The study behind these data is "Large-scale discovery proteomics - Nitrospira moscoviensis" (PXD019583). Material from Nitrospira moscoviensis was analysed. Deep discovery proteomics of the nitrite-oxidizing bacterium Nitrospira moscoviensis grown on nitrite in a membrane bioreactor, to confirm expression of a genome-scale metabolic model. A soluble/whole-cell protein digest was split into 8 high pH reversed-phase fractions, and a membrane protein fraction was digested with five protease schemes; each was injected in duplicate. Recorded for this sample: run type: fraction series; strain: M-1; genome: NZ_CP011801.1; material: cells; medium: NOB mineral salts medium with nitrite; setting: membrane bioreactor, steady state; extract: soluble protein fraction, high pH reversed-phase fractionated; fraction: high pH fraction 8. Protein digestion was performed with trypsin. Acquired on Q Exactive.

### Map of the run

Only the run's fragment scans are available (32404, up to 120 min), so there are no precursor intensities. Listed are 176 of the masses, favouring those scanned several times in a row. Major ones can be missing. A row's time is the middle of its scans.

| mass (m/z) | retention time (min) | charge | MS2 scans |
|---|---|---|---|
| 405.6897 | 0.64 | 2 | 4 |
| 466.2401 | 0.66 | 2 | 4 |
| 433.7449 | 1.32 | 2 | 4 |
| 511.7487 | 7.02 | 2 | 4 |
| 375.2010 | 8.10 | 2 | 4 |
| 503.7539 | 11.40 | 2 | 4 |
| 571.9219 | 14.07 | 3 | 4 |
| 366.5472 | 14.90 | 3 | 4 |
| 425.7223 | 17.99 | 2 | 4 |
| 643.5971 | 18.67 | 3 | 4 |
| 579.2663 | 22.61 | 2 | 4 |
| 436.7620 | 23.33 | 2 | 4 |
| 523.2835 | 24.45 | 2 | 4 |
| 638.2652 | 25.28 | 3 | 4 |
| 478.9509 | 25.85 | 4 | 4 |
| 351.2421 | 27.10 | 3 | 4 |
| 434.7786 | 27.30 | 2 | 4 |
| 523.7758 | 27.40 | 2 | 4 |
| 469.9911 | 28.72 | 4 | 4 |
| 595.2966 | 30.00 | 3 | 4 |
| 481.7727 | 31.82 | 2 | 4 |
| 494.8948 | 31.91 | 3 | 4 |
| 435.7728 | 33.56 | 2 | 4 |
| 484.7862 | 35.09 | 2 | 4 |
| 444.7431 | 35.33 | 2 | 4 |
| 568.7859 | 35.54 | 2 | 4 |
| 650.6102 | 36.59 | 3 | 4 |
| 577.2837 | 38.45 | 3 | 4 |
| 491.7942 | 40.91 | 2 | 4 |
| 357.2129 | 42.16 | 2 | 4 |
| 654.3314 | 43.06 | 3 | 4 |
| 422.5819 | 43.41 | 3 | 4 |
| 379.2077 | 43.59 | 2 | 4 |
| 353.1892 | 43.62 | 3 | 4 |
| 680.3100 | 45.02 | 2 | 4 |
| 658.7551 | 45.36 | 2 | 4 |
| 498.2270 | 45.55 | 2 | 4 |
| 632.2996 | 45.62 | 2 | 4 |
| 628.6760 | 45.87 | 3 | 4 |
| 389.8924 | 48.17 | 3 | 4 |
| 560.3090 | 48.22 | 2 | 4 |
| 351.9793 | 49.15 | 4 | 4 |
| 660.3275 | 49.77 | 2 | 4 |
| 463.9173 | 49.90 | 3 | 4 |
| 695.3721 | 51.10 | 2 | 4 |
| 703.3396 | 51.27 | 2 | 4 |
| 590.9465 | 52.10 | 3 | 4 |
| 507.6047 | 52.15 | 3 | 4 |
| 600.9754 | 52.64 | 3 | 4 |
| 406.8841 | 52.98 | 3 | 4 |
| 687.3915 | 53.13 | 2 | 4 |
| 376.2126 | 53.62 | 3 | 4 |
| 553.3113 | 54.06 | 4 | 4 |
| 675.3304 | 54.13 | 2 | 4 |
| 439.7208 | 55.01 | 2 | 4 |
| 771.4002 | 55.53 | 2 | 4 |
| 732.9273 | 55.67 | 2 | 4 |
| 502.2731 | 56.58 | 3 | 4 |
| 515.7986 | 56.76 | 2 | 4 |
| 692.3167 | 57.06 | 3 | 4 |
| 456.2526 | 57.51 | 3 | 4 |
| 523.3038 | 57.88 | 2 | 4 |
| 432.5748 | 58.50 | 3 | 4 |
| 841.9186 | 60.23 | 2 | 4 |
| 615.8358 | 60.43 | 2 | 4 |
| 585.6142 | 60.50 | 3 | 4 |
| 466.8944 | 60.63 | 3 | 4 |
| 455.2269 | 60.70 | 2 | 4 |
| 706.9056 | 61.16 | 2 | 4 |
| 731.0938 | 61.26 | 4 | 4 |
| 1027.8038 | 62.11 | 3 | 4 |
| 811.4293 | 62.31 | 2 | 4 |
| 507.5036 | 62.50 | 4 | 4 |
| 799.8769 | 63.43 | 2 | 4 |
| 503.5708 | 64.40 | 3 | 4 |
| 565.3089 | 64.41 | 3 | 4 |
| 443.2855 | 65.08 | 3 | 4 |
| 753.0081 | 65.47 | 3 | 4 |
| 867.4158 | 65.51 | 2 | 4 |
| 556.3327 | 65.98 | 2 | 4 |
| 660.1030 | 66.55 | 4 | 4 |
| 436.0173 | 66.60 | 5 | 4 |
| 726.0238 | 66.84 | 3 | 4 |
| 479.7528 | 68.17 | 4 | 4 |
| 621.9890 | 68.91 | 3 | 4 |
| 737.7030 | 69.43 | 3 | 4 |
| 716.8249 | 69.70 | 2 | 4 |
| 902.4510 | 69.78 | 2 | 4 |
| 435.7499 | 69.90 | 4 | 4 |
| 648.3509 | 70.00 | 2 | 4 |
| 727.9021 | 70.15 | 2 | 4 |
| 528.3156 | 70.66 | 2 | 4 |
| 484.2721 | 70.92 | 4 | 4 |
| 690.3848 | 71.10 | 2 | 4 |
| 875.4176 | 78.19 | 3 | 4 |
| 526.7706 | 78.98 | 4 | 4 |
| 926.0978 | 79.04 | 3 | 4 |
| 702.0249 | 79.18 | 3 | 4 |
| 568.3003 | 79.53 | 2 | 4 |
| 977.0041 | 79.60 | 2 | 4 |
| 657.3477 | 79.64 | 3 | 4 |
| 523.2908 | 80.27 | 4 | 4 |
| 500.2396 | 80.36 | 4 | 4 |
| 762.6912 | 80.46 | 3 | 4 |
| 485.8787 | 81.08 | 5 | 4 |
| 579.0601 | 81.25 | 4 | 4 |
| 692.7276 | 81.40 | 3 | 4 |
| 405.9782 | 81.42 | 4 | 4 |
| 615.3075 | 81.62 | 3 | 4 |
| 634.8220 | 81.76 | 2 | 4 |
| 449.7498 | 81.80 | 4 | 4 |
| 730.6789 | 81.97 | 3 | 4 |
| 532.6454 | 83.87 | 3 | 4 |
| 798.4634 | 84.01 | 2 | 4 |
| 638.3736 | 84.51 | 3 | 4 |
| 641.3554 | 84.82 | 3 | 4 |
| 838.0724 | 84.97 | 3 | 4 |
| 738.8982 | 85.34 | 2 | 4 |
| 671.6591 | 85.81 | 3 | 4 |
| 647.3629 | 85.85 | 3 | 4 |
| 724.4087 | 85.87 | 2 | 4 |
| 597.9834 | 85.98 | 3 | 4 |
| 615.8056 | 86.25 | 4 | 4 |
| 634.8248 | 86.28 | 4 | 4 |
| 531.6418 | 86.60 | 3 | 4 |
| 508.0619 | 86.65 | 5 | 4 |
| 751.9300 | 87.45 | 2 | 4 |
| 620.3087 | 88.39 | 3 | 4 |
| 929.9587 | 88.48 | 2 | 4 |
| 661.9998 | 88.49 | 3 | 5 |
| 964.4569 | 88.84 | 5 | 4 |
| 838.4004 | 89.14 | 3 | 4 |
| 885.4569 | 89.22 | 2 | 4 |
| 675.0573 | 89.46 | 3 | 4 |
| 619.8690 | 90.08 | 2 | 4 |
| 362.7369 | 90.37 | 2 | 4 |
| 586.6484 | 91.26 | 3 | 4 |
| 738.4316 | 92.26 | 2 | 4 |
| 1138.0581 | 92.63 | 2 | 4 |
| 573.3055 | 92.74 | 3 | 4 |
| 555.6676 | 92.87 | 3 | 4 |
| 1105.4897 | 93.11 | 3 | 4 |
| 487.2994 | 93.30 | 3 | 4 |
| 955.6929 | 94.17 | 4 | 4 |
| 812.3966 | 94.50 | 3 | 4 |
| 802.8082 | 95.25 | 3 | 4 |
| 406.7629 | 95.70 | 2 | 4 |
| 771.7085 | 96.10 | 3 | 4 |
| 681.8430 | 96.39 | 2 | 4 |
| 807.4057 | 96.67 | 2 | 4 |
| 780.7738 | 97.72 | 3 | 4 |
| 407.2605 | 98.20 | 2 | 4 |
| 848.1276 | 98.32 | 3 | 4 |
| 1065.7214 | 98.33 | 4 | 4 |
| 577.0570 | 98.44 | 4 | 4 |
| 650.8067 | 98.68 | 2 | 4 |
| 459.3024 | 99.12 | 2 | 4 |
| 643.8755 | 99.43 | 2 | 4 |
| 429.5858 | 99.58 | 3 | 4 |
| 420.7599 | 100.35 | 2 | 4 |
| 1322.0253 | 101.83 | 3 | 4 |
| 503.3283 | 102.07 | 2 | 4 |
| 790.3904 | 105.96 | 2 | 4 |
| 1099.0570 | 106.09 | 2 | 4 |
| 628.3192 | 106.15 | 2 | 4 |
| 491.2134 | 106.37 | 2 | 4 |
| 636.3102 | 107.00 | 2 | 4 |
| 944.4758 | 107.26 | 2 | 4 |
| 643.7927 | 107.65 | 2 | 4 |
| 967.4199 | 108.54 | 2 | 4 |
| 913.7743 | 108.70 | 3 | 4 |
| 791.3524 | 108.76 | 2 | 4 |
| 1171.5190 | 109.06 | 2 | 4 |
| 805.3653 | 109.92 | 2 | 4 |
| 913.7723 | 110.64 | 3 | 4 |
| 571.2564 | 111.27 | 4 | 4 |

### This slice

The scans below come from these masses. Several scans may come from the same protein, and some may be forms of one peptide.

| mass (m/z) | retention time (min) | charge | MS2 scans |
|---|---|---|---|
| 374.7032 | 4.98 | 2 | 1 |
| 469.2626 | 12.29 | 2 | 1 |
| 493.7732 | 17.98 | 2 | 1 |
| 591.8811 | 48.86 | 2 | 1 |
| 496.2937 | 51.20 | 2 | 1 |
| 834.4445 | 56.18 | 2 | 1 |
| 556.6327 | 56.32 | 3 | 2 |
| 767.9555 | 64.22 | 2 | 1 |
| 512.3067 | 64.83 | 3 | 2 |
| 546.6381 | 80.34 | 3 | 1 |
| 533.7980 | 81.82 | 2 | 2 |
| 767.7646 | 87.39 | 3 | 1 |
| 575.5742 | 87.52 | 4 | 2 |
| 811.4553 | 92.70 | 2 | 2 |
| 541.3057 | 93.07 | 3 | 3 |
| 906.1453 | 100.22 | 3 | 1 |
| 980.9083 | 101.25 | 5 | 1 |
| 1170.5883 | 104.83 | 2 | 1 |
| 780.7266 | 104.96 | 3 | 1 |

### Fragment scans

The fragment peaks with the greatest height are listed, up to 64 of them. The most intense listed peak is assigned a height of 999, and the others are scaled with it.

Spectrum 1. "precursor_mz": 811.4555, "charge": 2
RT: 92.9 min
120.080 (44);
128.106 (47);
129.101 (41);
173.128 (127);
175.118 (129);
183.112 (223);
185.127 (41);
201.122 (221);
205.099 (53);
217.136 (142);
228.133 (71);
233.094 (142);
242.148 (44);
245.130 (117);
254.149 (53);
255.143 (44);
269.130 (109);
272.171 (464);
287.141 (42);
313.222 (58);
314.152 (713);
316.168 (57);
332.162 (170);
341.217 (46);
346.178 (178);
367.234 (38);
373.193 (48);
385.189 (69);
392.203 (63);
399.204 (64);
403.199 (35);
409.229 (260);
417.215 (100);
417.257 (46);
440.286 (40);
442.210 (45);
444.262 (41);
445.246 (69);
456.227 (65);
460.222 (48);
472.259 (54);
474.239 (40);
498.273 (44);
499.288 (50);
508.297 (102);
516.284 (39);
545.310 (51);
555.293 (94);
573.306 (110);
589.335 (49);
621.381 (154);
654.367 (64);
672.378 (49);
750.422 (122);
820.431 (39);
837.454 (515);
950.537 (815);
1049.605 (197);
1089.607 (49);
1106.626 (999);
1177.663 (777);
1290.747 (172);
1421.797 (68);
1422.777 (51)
Top candidate: VTMLAGVISELVHPR
Certainty: 0.99
Competing matches: n/a
Source protein: Glycine--tRNA ligase beta subunit (glyS, A0A0K2GG37)
Peak identities: 173.13 a2 | 175.12 y1 | 183.11 b2-H2O | 185.13 int. LA | 201.12 b2 | 205.10 int. TM-CO | 217.14 int. ML-CO | 228.13 int. AGV | 233.09 int. TM | 242.15 int. LAG | 245.13 int. ML | 255.14 y2-NH3 | 272.17 y2 | 314.15 b3-H2O | 316.17 int. MLA | 332.16 b3 | 341.22 int. LAGV | 346.18 int. TML | 392.20 y3-NH3 | 409.23 y3 | 417.22 int. TMLA | 445.25 b4 | 498.27 b5-H2O | 508.30 y4 | 516.28 b5 | 545.31 a6 | 555.29 b6-H2O | 573.31 b6 | 589.34 y11^2 | 621.38 y5 | 654.37 b7-H2O | 672.38 b7 | 750.42 y6 | 820.43 y7-NH3 | 837.45 y7 | 950.54 y8 | 1049.61 y9 | 1089.61 y10-NH3 | 1106.63 y10 | 1177.66 y11 | 1290.75 y12 | 1421.80 y13

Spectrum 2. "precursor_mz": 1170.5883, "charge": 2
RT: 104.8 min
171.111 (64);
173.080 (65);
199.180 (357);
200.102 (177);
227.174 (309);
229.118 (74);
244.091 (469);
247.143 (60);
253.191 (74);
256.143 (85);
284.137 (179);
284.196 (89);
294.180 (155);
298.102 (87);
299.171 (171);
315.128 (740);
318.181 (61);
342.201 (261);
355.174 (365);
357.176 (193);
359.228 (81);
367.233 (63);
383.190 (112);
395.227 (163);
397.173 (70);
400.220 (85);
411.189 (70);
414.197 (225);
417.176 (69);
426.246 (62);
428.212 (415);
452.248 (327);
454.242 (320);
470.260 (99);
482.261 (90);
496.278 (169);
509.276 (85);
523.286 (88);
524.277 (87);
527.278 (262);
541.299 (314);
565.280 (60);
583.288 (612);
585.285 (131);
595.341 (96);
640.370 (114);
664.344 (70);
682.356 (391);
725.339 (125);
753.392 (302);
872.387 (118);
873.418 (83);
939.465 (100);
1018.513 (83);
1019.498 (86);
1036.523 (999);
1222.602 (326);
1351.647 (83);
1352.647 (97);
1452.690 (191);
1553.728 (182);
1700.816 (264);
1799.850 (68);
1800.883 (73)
Top candidate: LLDQAVFTTEWPWAVMGTFK
Certainty: 0.99
Competing matches: n/a
Source protein: Glycine--tRNA ligase beta subunit (glyS, A0A0K2GG37)
Peak identities: 171.11 int. AV | 199.18 a2 | 200.10 int. QA | 227.17 b2 | 229.12 int. LD | 244.09 int. DQ | 247.14 int. VF | 256.14 int. WP-CO | 284.14 int. WP | 294.18 y2 | 299.17 int. QAV | 315.13 int. DQA | 318.18 int. AVF | 342.20 b3 | 355.17 int. PWA | 357.18 int. LDQ | 395.23 y3 | 414.20 int. DQAV | 417.18 int. TEW | 428.21 int. LDQA | 452.25 y4 | 454.24 int. PWAV | 470.26 b4 | 523.29 b5-H2O | 541.30 b5 | 565.28 y5-H2O | 583.29 y5 | 585.29 int. PWAVM | 640.37 b6 | 664.34 y6-H2O | 682.36 y6 | 753.39 y7 | 939.47 y8 | 1018.51 y9-H2O | 1019.50 y9-NH3 | 1036.52 y9 | 1222.60 y10 | 1351.65 y11 | 1352.65 y11 iso1 | 1452.69 y12 | 1553.73 y13 | 1700.82 y14

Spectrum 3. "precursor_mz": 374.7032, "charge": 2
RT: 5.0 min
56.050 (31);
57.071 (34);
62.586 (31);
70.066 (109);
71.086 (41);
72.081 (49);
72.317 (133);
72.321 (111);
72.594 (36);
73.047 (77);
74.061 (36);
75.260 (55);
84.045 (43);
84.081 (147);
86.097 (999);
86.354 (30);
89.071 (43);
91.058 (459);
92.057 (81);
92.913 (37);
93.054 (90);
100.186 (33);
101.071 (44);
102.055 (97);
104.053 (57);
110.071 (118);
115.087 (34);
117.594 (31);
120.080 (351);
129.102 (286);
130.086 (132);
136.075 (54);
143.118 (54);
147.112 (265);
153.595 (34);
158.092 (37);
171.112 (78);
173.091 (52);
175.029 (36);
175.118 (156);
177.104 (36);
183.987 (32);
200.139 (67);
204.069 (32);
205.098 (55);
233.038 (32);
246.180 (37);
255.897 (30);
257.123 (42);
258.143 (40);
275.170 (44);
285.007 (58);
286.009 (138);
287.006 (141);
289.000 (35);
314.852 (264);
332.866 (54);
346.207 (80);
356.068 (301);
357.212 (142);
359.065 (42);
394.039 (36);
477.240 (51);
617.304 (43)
Top candidate: LGTMAQK
Certainty: 0.99
Competing matches: n/a
Source protein: Glycine--tRNA ligase beta subunit (glyS, A0A0K2GG37)
Peak identities: 74.06 imm T | 84.05 imm Q-NH3 | 84.08 imm K-NH3 | 86.10 imm L/I | 101.07 imm Q | 104.05 imm M | 129.10 y1-H2O | 130.09 y1-NH3 | 143.12 a2 | 147.11 y1 | 171.11 b2 | 258.14 y2-NH3 | 275.17 y2 | 346.21 y3 | 617.30 y6-H2O

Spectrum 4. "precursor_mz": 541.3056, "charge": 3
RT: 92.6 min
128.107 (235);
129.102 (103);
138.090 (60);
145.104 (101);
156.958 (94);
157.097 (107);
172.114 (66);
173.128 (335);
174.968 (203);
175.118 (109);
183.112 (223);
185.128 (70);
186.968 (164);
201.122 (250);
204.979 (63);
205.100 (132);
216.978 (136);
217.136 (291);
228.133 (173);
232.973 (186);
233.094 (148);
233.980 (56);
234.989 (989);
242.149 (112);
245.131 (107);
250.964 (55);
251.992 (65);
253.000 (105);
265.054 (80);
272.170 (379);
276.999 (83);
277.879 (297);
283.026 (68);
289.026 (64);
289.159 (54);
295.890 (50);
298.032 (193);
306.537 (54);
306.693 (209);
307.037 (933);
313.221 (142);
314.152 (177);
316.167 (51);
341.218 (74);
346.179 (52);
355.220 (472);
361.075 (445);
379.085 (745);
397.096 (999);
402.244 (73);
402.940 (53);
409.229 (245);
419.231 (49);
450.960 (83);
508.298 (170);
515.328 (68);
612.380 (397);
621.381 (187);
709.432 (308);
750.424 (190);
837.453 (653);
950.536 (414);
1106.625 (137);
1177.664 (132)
The same neutral mass as scan 1, at another charge and at about the same time. Recurring here: that scan's y3, y4, y5, y6, y7, y8, y10 and y11.
Top candidate: VTMLAGVISELVHPR
Certainty: 0.99
Competing matches: n/a
Source protein: Glycine--tRNA ligase beta subunit (glyS, A0A0K2GG37)
Peak identities: 173.13 a2 | 175.12 y1 | 183.11 b2-H2O | 201.12 b2 | 228.13 int. AGV | 242.15 int. LAG | 272.17 y2 | 314.15 b3-H2O | 316.17 int. MLA | 341.22 int. LAGV | 346.18 int. TML | 409.23 y3 | 419.23 y7^2 | 508.30 y4 | 621.38 y5 | 750.42 y6 | 837.45 y7 | 950.54 y8 | 1106.63 y10 | 1177.66 y11

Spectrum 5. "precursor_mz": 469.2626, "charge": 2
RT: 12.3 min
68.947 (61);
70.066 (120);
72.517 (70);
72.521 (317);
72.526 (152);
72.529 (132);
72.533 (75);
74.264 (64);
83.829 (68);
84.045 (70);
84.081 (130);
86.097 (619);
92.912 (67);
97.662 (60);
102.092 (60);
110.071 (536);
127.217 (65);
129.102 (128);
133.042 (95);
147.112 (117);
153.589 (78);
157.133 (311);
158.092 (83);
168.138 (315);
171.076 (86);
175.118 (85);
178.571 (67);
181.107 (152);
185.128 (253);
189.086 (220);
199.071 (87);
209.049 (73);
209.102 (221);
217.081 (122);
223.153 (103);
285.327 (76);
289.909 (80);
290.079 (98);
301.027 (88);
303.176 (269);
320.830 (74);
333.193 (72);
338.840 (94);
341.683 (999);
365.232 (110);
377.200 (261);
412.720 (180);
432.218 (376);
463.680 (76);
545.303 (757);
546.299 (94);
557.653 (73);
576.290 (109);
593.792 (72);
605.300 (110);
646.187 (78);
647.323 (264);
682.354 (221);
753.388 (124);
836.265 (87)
Top candidate: LAAHLEAGR
Certainty: 0.99
Competing matches: n/a
Source protein: Glycine--tRNA ligase beta subunit (glyS, A0A0K2GG37)
Peak identities: 84.05 imm E-H2O | 86.10 imm L/I | 110.07 imm H | 157.13 a2 | 158.09 y1-NH3 | 175.12 y1 | 181.11 int. AH-CO | 185.13 b2 | 209.10 int. AH | 303.18 y3 | 341.68 y6^2 | 377.20 y7^2 | 412.72 y8^2 | 432.22 y4 | 545.30 y5 | 682.35 y6

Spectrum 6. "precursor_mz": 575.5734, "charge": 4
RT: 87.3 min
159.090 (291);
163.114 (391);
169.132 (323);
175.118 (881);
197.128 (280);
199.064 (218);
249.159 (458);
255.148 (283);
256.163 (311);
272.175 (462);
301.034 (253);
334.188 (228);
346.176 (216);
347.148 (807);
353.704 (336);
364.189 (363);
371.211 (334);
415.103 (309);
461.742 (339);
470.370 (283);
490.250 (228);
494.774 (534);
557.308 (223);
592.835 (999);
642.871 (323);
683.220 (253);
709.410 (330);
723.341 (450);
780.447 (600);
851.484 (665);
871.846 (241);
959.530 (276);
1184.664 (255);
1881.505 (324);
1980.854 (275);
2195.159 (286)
Top candidate: WLAALFSGAVVPVHAAGLVAGHR
Certainty: 0.90
Competing matches: n/a
Source protein: Glycine--tRNA ligase beta subunit (glyS, A0A0K2GG37)
Peak identities: 159.09 imm W | 175.12 y1 | 256.16 int. LAA | 272.18 a2 | 334.19 int. PVH | 371.21 b3 | 494.77 y10^2 | 592.84 y12^2 | 709.41 y7 | 780.45 y8 | 851.48 y9 | 1184.66 y12

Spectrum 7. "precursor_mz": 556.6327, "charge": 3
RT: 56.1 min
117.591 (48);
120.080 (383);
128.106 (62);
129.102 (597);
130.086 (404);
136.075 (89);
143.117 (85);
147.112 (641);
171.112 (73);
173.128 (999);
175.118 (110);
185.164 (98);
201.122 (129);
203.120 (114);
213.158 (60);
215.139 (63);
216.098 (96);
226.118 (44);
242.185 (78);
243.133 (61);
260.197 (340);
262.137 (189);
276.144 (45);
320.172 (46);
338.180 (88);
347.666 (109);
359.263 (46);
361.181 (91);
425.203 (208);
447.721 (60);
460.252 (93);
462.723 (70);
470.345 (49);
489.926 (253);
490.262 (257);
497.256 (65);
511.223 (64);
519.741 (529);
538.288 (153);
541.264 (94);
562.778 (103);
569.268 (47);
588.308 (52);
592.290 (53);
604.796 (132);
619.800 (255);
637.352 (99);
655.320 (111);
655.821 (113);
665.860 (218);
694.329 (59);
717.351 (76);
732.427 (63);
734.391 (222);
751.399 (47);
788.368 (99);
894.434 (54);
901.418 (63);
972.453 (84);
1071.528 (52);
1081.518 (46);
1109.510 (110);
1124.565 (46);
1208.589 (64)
Top candidate: TVHGLRDDVMNAVLK
Certainty: 0.99
Competing matches: n/a
Source protein: Glycine--tRNA ligase beta subunit (glyS, A0A0K2GG37)
Peak identities: 129.10 y1-H2O | 130.09 y1-NH3 | 143.12 int. GL-CO | 147.11 y1 | 171.11 int. GL | 173.13 a2 | 185.16 int. VL-CO | 201.12 b2 | 213.16 int. VL | 242.19 y2-H2O | 260.20 y2 | 320.17 b3-H2O | 338.18 b3 | 359.26 y3 | 447.72 b8^2 | 489.93 y13^3 | 490.26 y13^3 iso1 | 497.26 b9^2 | 562.78 b10^2 | 619.80 b11^2 | 637.35 y11^2 | 655.32 b12^2 | 655.82 b12^2 iso1 | 665.86 y12^2 | 734.39 y13^2 | 894.43 b8 | 1124.57 b10

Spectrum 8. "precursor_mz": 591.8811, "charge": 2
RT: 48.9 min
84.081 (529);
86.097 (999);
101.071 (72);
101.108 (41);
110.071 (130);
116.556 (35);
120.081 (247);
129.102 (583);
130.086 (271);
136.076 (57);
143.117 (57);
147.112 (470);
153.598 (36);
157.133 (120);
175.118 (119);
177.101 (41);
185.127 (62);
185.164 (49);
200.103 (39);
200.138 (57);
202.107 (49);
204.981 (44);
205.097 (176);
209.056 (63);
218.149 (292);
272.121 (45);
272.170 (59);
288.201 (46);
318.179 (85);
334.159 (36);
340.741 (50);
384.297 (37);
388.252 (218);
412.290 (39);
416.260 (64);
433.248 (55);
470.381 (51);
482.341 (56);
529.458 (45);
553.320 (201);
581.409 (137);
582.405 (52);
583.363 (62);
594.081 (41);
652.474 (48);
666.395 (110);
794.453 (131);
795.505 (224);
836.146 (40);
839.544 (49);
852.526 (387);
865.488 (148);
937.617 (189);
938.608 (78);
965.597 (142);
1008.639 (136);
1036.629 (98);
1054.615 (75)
Top candidate: RLVLVVDGLAK
Certainty: 0.99
Competing matches: n/a
Source protein: Glycine--tRNA ligase beta subunit (glyS, A0A0K2GG37)
Peak identities: 84.08 imm K-NH3 | 86.10 imm L/I | 101.11 imm K | 129.10 y1-H2O | 130.09 y1-NH3 | 147.11 y1 | 157.13 int. LA-CO | 185.13 int. LA | 200.14 y2-H2O | 218.15 y2 | 272.12 int. VDG | 340.74 b6^2 | 388.25 y4 | 482.34 b4 | 581.41 b5 | 583.36 parent-NH3^2 | 795.51 b7 | 852.53 b8 | 937.62 a9 | 965.60 b9 | 1008.64 y10-H2O

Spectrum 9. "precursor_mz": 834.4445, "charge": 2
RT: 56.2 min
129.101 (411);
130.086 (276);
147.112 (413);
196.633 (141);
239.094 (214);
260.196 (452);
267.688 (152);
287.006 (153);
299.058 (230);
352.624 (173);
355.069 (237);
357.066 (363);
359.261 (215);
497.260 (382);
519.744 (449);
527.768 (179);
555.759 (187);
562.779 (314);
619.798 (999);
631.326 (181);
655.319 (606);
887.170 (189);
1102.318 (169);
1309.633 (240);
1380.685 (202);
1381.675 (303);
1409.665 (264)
Same neutral mass as scan 7, at another charge and at about the same time. Shared peaks include that scan's b9^2, b10^2, b11^2, b12^2, y1, y2 and y3.
Top candidate: TVHGLRDDVMNAVLK
Certainty: 0.90
Competing matches: n/a
Source protein: Glycine--tRNA ligase beta subunit (glyS, A0A0K2GG37)
Peak identities: 129.10 y1-H2O | 130.09 y1-NH3 | 147.11 y1 | 260.20 y2 | 359.26 y3 | 497.26 b9^2 | 562.78 b10^2 | 619.80 b11^2 | 655.32 b12^2 | 1309.63 b12

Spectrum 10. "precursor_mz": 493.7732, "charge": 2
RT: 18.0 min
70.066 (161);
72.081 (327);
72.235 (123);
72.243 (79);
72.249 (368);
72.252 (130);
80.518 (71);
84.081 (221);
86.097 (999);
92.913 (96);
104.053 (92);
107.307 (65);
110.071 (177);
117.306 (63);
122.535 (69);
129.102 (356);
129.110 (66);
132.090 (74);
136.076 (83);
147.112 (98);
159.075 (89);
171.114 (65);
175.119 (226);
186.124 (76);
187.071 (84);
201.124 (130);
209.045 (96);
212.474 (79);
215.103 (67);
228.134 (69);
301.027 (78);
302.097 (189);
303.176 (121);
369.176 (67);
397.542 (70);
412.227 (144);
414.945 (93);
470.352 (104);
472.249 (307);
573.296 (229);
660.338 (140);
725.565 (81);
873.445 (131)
Top candidate: LGGVTFHQK
Certainty: 0.99
Competing matches: n/a
Source protein: Glycine--tRNA ligase beta subunit (glyS, A0A0K2GG37)
Peak identities: 72.08 imm V | 84.08 imm K-NH3 | 86.10 imm L/I | 110.07 imm H | 129.10 y1-H2O | 147.11 y1 | 171.11 b2 | 228.13 b3 | 412.23 y3 | 660.34 y5 | 873.45 y8

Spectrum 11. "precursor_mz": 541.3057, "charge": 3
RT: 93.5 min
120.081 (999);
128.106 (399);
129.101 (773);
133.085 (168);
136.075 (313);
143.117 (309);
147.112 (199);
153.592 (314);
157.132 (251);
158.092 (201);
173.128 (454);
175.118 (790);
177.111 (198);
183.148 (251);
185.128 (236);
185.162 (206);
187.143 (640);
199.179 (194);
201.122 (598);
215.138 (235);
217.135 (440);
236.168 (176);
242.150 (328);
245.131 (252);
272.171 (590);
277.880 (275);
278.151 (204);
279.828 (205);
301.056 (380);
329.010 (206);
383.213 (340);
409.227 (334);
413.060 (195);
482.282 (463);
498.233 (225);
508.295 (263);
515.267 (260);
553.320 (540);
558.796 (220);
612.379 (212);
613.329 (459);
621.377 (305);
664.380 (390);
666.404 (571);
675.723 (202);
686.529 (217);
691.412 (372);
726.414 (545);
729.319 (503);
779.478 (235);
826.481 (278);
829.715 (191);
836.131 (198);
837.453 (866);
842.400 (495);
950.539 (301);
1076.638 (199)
Same precursor as scan 4. The peaks in common include that scan's b2, y1, y2, y3, y4, y5, y7 and y8.
Top candidate: VTMLAGVISELVHPR
Certainty: 0.99
Competing matches: n/a
Source protein: Glycine--tRNA ligase beta subunit (glyS, A0A0K2GG37)
Peak identities: 158.09 y1-NH3 | 173.13 a2 | 175.12 y1 | 201.12 b2 | 242.15 int. LAG | 272.17 y2 | 409.23 y3 | 508.30 y4 | 621.38 y5 | 837.45 y7 | 950.54 y8

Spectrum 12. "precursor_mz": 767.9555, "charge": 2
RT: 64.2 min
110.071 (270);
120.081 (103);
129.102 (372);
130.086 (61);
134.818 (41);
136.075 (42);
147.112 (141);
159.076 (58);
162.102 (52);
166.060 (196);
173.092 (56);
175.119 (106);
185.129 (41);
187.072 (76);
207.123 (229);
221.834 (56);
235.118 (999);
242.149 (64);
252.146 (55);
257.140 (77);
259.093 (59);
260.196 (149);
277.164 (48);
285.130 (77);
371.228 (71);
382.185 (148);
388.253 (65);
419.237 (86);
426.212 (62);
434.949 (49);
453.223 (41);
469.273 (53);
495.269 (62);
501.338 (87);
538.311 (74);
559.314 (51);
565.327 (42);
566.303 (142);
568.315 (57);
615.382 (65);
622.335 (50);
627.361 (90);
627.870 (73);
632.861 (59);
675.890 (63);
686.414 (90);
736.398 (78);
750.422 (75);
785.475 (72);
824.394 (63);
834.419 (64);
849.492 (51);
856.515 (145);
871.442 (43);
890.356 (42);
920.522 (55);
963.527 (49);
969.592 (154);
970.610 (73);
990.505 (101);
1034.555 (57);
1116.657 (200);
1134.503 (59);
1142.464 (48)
Top candidate: LAPHFIAVANIQLK
Certainty: 0.99
Competing matches: n/a
Source protein: Glycine--tRNA ligase beta subunit (glyS, A0A0K2GG37)
Peak identities: 110.07 imm H | 120.08 imm F | 129.10 y1-H2O | 130.09 y1-NH3 | 147.11 y1 | 185.13 b2 | 242.15 int. AVA | 260.20 y2 | 371.23 y3-NH3 | 382.19 int. PHF | 388.25 y3 | 419.24 b4 | 453.22 int. APHF | 469.27 int. NIQL | 495.27 int. PHFI | 501.34 y4 | 538.31 a5 | 565.33 b11-H2O^2 | 566.30 b5 | 615.38 y5 | 627.36 y11^2 | 675.89 y12^2 | 686.41 y6 | 750.42 b7 | 785.48 y7 | 849.49 b8 | 856.52 y8 | 920.52 b9 | 969.59 y9 | 1034.56 b10 | 1116.66 y10

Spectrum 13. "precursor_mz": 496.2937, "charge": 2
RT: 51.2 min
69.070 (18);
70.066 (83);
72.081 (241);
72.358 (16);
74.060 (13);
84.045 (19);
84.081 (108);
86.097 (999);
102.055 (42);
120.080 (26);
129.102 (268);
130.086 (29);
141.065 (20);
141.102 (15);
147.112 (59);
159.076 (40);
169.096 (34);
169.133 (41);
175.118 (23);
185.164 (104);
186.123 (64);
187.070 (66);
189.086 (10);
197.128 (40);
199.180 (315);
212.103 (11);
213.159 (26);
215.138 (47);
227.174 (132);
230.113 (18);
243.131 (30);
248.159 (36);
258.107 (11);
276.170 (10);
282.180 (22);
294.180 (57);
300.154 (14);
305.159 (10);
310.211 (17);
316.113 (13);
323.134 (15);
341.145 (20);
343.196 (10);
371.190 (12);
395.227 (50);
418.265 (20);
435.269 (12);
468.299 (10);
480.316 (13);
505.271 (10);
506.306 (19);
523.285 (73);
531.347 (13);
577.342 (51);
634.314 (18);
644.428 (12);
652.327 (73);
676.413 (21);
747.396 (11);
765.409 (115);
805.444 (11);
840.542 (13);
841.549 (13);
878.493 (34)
Top candidate: ILLEGATFK
Certainty: 0.99
Competing matches: n/a
Source protein: Glycine--tRNA ligase beta subunit (glyS, A0A0K2GG37)
Peak identities: 74.06 imm T | 84.05 imm E-H2O | 84.08 imm K-NH3 | 86.10 imm L/I | 102.06 imm E | 120.08 imm F | 129.10 y1-H2O | 130.09 y1-NH3 | 147.11 y1 | 159.08 int. EG-CO | 187.07 int. EG | 199.18 a2 | 212.10 int. GAT-H2O | 215.14 int. LE-CO | 227.17 b2 | 230.11 int. GAT | 243.13 int. LE | 258.11 int. EGA | 276.17 y2-H2O | 294.18 y2 | 300.15 int. LEG | 371.19 int. LEGA | 395.23 y3 | 505.27 y5-H2O | 523.29 y5 | 634.31 y6-H2O | 652.33 y6 | 747.40 y7-H2O | 765.41 y7 | 878.49 y8

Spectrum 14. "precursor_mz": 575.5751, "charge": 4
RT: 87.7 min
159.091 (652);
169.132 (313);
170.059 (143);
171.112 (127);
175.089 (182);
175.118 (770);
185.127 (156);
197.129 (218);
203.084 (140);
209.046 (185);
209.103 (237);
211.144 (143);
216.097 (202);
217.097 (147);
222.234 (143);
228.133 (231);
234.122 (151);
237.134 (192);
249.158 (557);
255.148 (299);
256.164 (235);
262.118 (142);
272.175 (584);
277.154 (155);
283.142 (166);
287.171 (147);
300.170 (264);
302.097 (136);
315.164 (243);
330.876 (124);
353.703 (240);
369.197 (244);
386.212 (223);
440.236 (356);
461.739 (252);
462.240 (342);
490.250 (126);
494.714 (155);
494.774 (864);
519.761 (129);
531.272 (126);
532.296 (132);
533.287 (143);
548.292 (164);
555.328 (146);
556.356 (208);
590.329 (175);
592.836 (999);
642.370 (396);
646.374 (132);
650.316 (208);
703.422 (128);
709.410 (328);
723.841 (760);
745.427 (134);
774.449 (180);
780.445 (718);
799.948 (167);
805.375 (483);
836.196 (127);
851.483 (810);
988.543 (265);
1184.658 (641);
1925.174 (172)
The same precursor as scan 6 and at about the same time. Recurring here: scan 6's y1, y7, y8, y9, y10^2, y12 and y12^2.
Top candidate: WLAALFSGAVVPVHAAGLVAGHR
Certainty: 0.99
Competing matches: n/a
Source protein: Glycine--tRNA ligase beta subunit (glyS, A0A0K2GG37)
Peak identities: 159.09 imm W | 169.13 int. VP-CO | 171.11 int. AV | 175.12 y1 | 185.13 int. LA | 197.13 int. VP | 209.10 int. HA | 216.10 int. SGA | 228.13 int. GAV | 237.13 int. VH | 256.16 int. LAA | 272.18 a2 | 300.17 b2 | 315.16 int. SGAV | 369.20 y3 | 440.24 y4 | 494.77 y10^2 | 555.33 b5 | 592.84 y12^2 | 642.37 y13^2 | 709.41 y7 | 780.45 y8 | 851.48 y9 | 988.54 y10 | 1184.66 y12

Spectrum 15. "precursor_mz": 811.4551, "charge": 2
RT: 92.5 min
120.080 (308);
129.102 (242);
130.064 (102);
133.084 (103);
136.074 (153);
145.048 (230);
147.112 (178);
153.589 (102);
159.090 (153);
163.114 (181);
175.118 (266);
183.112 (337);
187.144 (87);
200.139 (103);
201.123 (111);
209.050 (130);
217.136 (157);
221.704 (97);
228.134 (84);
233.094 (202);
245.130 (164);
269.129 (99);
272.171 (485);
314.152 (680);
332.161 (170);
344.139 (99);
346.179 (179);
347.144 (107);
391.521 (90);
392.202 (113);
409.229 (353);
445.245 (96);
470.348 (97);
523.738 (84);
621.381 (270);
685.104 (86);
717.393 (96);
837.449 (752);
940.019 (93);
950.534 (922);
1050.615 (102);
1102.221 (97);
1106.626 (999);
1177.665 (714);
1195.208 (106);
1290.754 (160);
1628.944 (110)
The same neutral mass as scan 11, at another charge. Shared peaks include scan 11's b2, y1, y2, y3, y5, y7 and y8.
Top candidate: VTMLAGVISELVHPR
Certainty: 0.99
Competing matches: n/a
Source protein: Glycine--tRNA ligase beta subunit (glyS, A0A0K2GG37)
Peak identities: 175.12 y1 | 183.11 b2-H2O | 201.12 b2 | 217.14 int. ML-CO | 228.13 int. AGV | 233.09 int. TM | 245.13 int. ML | 272.17 y2 | 314.15 b3-H2O | 332.16 b3 | 346.18 int. TML | 392.20 y3-NH3 | 409.23 y3 | 445.25 b4 | 621.38 y5 | 837.45 y7 | 950.53 y8 | 1106.63 y10 | 1177.67 y11 | 1290.75 y12

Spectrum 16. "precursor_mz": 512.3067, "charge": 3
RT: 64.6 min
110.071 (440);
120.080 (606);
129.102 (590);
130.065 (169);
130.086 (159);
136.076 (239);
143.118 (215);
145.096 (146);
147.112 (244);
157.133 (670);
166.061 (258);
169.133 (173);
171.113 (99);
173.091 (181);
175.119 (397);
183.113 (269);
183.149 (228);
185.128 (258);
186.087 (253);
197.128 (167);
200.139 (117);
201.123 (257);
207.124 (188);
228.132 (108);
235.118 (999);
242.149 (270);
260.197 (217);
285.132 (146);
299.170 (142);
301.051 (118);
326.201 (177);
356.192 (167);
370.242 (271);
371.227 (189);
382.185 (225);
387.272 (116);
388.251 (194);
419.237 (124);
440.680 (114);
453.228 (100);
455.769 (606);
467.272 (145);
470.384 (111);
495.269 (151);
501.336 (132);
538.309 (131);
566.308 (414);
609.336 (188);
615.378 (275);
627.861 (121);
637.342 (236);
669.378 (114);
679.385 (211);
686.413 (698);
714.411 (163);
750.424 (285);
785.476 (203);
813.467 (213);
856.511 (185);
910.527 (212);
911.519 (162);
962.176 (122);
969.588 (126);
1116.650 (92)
The same neutral mass as scan 12, at another charge and at about the same time. Recurring here: that scan's y3, y4, y5, y6, y7, y8, y9 and y10.
Top candidate: LAPHFIAVANIQLK
Certainty: 0.99
Competing matches: n/a
Source protein: Glycine--tRNA ligase beta subunit (glyS, A0A0K2GG37)
Peak identities: 110.07 imm H | 120.08 imm F | 129.10 y1-H2O | 130.09 y1-NH3 | 147.11 y1 | 157.13 a2 | 185.13 b2 | 242.15 int. AVA | 260.20 y2 | 299.17 int. ANI | 356.19 int. NIQ | 370.24 y3-H2O | 371.23 y3-NH3 | 382.19 int. PHF | 388.25 y3 | 419.24 b4 | 495.27 int. PHFI | 501.34 y4 | 538.31 a5 | 566.31 b5 | 615.38 y5 | 669.38 y6-NH3 | 679.39 b6 | 686.41 y6 | 750.42 b7 | 785.48 y7 | 856.51 y8 | 969.59 y9 | 1116.65 y10

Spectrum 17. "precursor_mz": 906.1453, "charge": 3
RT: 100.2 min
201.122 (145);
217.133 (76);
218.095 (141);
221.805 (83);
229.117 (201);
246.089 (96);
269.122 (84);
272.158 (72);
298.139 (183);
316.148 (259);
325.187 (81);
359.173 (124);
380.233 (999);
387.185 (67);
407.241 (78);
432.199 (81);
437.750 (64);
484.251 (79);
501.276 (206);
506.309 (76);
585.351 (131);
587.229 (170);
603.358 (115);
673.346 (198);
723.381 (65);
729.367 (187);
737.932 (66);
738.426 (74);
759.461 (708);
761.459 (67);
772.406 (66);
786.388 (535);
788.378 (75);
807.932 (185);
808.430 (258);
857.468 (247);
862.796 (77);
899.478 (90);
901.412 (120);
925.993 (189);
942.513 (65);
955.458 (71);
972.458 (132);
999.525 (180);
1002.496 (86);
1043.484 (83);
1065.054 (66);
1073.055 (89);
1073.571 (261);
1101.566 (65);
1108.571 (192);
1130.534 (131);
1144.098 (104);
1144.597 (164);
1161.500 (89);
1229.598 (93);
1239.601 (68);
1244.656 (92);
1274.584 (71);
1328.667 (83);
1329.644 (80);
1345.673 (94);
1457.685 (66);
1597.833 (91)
Top candidate: LDSLAAFFHVGIVPTGSEDPFALRR as its M+1 isotope
Certainty: 0.99
Competing matches: n/a
Source protein: Glycine--tRNA ligase beta subunit (glyS, A0A0K2GG37)
Peak identities: 201.12 a2 | 229.12 b2 | 272.16 int. SLA | 298.14 b3-H2O | 316.15 b3 | 380.23 y6^2 | 387.19 int. DSLA | 407.24 int. HVGI | 432.20 int. FFH | 437.75 y7^2 | 585.35 int. PFALR | 587.23 int. PTGSED | 673.35 y12^2 | 759.46 y6 | 807.93 y15^2 | 808.43 y15^2 iso1 | 857.47 y16^2 | 925.99 y17^2 | 999.53 y18^2 | 1002.50 b9 | 1073.06 y19^2 | 1073.57 a10 | 1101.57 b10 | 1108.57 y20^2 | 1130.53 y10-NH3 | 1144.10 y21^2 | 1144.60 y21^2 iso1 | 1328.67 y12-NH3 | 1345.67 y12 | 1597.83 y15-NH3

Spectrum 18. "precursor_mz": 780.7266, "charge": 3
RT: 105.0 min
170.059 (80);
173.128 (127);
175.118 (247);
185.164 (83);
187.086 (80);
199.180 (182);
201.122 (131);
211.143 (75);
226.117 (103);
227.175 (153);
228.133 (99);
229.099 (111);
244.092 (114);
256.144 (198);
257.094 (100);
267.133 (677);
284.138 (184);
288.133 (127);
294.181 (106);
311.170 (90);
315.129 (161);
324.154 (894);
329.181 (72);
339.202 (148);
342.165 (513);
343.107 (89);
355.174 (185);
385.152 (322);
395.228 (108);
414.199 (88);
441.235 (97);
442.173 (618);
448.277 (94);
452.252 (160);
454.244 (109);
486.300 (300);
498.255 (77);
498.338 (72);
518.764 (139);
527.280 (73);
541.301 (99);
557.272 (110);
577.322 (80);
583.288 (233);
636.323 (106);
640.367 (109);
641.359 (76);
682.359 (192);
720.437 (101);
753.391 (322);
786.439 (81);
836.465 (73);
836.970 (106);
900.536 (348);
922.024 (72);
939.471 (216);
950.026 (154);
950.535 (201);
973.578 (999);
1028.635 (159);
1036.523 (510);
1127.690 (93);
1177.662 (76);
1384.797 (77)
Same neutral mass as scan 2, at another charge and at about the same time. Shared peaks include that scan's y2, y3, y4, y5, y6, y7, y8 and y9.
Top candidate: LLDQAVFTTEWPWAVMGTFK
Certainty: 0.99
Competing matches: n/a
Source protein: Glycine--tRNA ligase beta subunit (glyS, A0A0K2GG37)
Peak identities: 199.18 a2 | 227.18 b2 | 294.18 y2 | 315.13 int. DQA | 355.17 int. PWA | 395.23 y3 | 414.20 int. DQAV | 452.25 y4 | 454.24 int. PWAV | 518.76 y9^2 | 541.30 b5 | 583.29 y5 | 640.37 b6 | 682.36 y6 | 753.39 y7 | 939.47 y8 | 1036.52 y9

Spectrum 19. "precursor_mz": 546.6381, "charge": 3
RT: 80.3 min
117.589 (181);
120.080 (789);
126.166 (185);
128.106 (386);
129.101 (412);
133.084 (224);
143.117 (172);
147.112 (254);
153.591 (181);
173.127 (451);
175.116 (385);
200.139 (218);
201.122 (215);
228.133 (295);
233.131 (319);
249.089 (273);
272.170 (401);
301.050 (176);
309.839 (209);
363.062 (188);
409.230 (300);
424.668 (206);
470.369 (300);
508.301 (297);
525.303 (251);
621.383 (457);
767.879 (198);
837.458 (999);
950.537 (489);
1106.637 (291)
Relative to scan 1, this peptide measures about 16.00 Da heavier. Shared peaks include that scan's y1, y2, y3, y4, y5, y7, y8 and y10.
Top candidate: VTM[+15.9949]LAGVISELVHPR
Certainty: 0.99
Competing matches: n/a
Source protein: Glycine--tRNA ligase beta subunit (glyS, A0A0K2GG37)
Peak identities: 173.13 a2 | 175.12 y1 | 201.12 b2 | 228.13 int. AGV | 249.09 int. TM[+15.9949] | 272.17 y2 | 409.23 y3 | 508.30 y4 | 525.30 y9^2 | 621.38 y5 | 837.46 y7 | 950.54 y8 | 1106.64 y10

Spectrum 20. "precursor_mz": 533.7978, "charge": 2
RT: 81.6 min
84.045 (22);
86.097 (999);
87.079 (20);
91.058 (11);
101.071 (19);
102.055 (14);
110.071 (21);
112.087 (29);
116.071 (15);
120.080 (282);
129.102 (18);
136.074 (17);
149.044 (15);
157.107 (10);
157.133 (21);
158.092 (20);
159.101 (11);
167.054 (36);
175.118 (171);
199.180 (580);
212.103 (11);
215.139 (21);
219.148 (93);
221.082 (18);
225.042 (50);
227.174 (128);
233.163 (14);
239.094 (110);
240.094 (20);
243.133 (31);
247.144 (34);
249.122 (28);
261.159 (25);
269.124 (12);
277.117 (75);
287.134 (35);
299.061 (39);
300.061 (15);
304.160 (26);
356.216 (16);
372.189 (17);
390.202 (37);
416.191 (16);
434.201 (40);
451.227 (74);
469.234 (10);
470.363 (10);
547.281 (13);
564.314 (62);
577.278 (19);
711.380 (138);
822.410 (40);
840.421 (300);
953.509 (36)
Top candidate: LIEFLFER
Certainty: 0.99
Competing matches: n/a
Source protein: Glycine--tRNA ligase beta subunit (glyS, A0A0K2GG37)
Peak identities: 84.05 imm E-H2O | 86.10 imm L/I | 102.06 imm E | 112.09 imm R-NH3 | 120.08 imm F | 157.11 y1-H2O | 158.09 y1-NH3 | 175.12 y1 | 199.18 a2 | 215.14 int. IE-CO | 227.17 b2 | 233.16 int. FL-CO | 243.13 int. IE | 249.12 int. EF-CO | 261.16 int. FL | 277.12 int. EF | 287.13 y2-NH3 | 304.16 y2 | 356.22 b3 | 372.19 int. IEF-H2O | 390.20 int. IEF | 434.20 y3-NH3 | 451.23 y3 | 547.28 y4-NH3 | 564.31 y4 | 711.38 y5 | 822.41 y6-H2O | 840.42 y6 | 953.51 y7

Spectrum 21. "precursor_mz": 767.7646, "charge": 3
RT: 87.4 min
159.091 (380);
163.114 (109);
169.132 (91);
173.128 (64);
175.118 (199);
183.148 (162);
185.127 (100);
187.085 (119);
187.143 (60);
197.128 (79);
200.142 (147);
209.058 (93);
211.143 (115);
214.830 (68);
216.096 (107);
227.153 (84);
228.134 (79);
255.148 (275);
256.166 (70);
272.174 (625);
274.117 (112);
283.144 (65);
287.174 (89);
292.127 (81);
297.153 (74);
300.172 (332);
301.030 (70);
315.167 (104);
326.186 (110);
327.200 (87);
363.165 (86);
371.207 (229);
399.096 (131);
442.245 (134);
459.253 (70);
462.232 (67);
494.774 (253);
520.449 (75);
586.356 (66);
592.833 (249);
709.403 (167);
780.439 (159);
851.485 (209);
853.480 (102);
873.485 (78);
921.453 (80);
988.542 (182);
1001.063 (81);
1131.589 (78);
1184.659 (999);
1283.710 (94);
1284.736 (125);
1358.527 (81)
Top candidate: WLAALFSGAVVPVHAAGLVAGHR as its M+2 isotope
Certainty: 0.90
Competing matches: n/a
Source protein: Glycine--tRNA ligase beta subunit (glyS, A0A0K2GG37)
Peak identities: 159.09 imm W | 169.13 int. VP-CO | 175.12 y1 | 185.13 int. LA | 197.13 int. VP | 216.10 int. SGA | 228.13 int. GAV | 256.17 int. LAA | 272.17 a2 | 274.12 int. FSG-H2O | 292.13 int. FSG | 300.17 b2 | 315.17 int. SGAV | 327.20 int. GAVV | 363.17 int. FSGA | 371.21 b3 | 442.25 b4 | 494.77 y10^2 | 592.83 y12^2 | 709.40 y7 | 780.44 y8 | 851.49 y9 | 988.54 y10 | 1184.66 y12 | 1283.71 y13

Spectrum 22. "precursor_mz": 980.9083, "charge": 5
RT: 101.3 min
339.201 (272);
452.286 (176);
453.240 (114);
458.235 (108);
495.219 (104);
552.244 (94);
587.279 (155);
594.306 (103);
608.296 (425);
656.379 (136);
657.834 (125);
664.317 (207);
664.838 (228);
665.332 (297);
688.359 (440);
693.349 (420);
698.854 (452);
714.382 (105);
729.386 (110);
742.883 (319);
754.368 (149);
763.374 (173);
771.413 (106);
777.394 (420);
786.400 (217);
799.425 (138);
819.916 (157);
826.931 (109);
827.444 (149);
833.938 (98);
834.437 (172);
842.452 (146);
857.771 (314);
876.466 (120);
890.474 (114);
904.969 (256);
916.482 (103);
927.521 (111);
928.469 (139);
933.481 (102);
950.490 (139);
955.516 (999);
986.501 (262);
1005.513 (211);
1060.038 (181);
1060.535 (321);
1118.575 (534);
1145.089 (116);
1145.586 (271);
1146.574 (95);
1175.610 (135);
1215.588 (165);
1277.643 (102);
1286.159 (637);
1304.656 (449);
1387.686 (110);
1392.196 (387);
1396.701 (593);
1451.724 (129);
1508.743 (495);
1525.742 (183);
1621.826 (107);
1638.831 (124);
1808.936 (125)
Top candidate: not identified
A peptide near this m/z would explain some peaks: GAPLLGFWYPAVPSDTLR (2+), giving 339.20 b4 | 452.29 b5 | 656.38 b7 | 688.36 y6 | 842.45 b8 | 955.52 y9 | 1005.51 b9 | 1304.66 y11 | 1451.72 y12

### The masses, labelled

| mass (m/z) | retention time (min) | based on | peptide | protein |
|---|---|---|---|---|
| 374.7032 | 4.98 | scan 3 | LGTMAQK | glyS |
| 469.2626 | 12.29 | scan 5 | LAAHLEAGR | glyS |
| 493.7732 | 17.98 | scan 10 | LGGVTFHQK | glyS |
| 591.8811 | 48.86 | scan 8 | RLVLVVDGLAK | glyS |
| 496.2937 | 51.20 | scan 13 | ILLEGATFK | glyS |
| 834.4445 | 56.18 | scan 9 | TVHGLRDDVMNAVLK | glyS |
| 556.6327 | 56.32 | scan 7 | TVHGLRDDVMNAVLK | glyS |
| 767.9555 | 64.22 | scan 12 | LAPHFIAVANIQLK | glyS |
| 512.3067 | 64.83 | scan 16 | LAPHFIAVANIQLK | glyS |
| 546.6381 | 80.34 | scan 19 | VTM[+15.9949]LAGVISELVHPR | glyS |
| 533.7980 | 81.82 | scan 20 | LIEFLFER | glyS |
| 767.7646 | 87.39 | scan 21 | WLAALFSGAVVPVHAAGLVAGHR as its M+2 isotope | glyS |
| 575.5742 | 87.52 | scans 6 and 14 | WLAALFSGAVVPVHAAGLVAGHR | glyS |
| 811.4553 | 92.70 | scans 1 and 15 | VTMLAGVISELVHPR | glyS |
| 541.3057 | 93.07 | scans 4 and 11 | VTMLAGVISELVHPR | glyS |
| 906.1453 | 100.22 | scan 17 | LDSLAAFFHVGIVPTGSEDPFALRR as its M+1 isotope | glyS |
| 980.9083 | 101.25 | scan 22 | unknown | - |
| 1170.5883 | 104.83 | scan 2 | LLDQAVFTTEWPWAVMGTFK | glyS |
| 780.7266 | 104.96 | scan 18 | LLDQAVFTTEWPWAVMGTFK | glyS |

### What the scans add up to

- Scans 1, 2, 3, 4, 5, 6, 7, 8, 9, 10, 11, 12, 13, 14, 15, 16, 17, 18, 19, 20 and 21: 12 peptides of Glycine--tRNA ligase beta subunit (glyS, A0A0K2GG37). These scans cover residues 83-93, 193-215, 277-296, 328-341, 380-395, 399-413, 493-517, 525-533, 565-572, 579-593 and 668-676 of its 736 residues.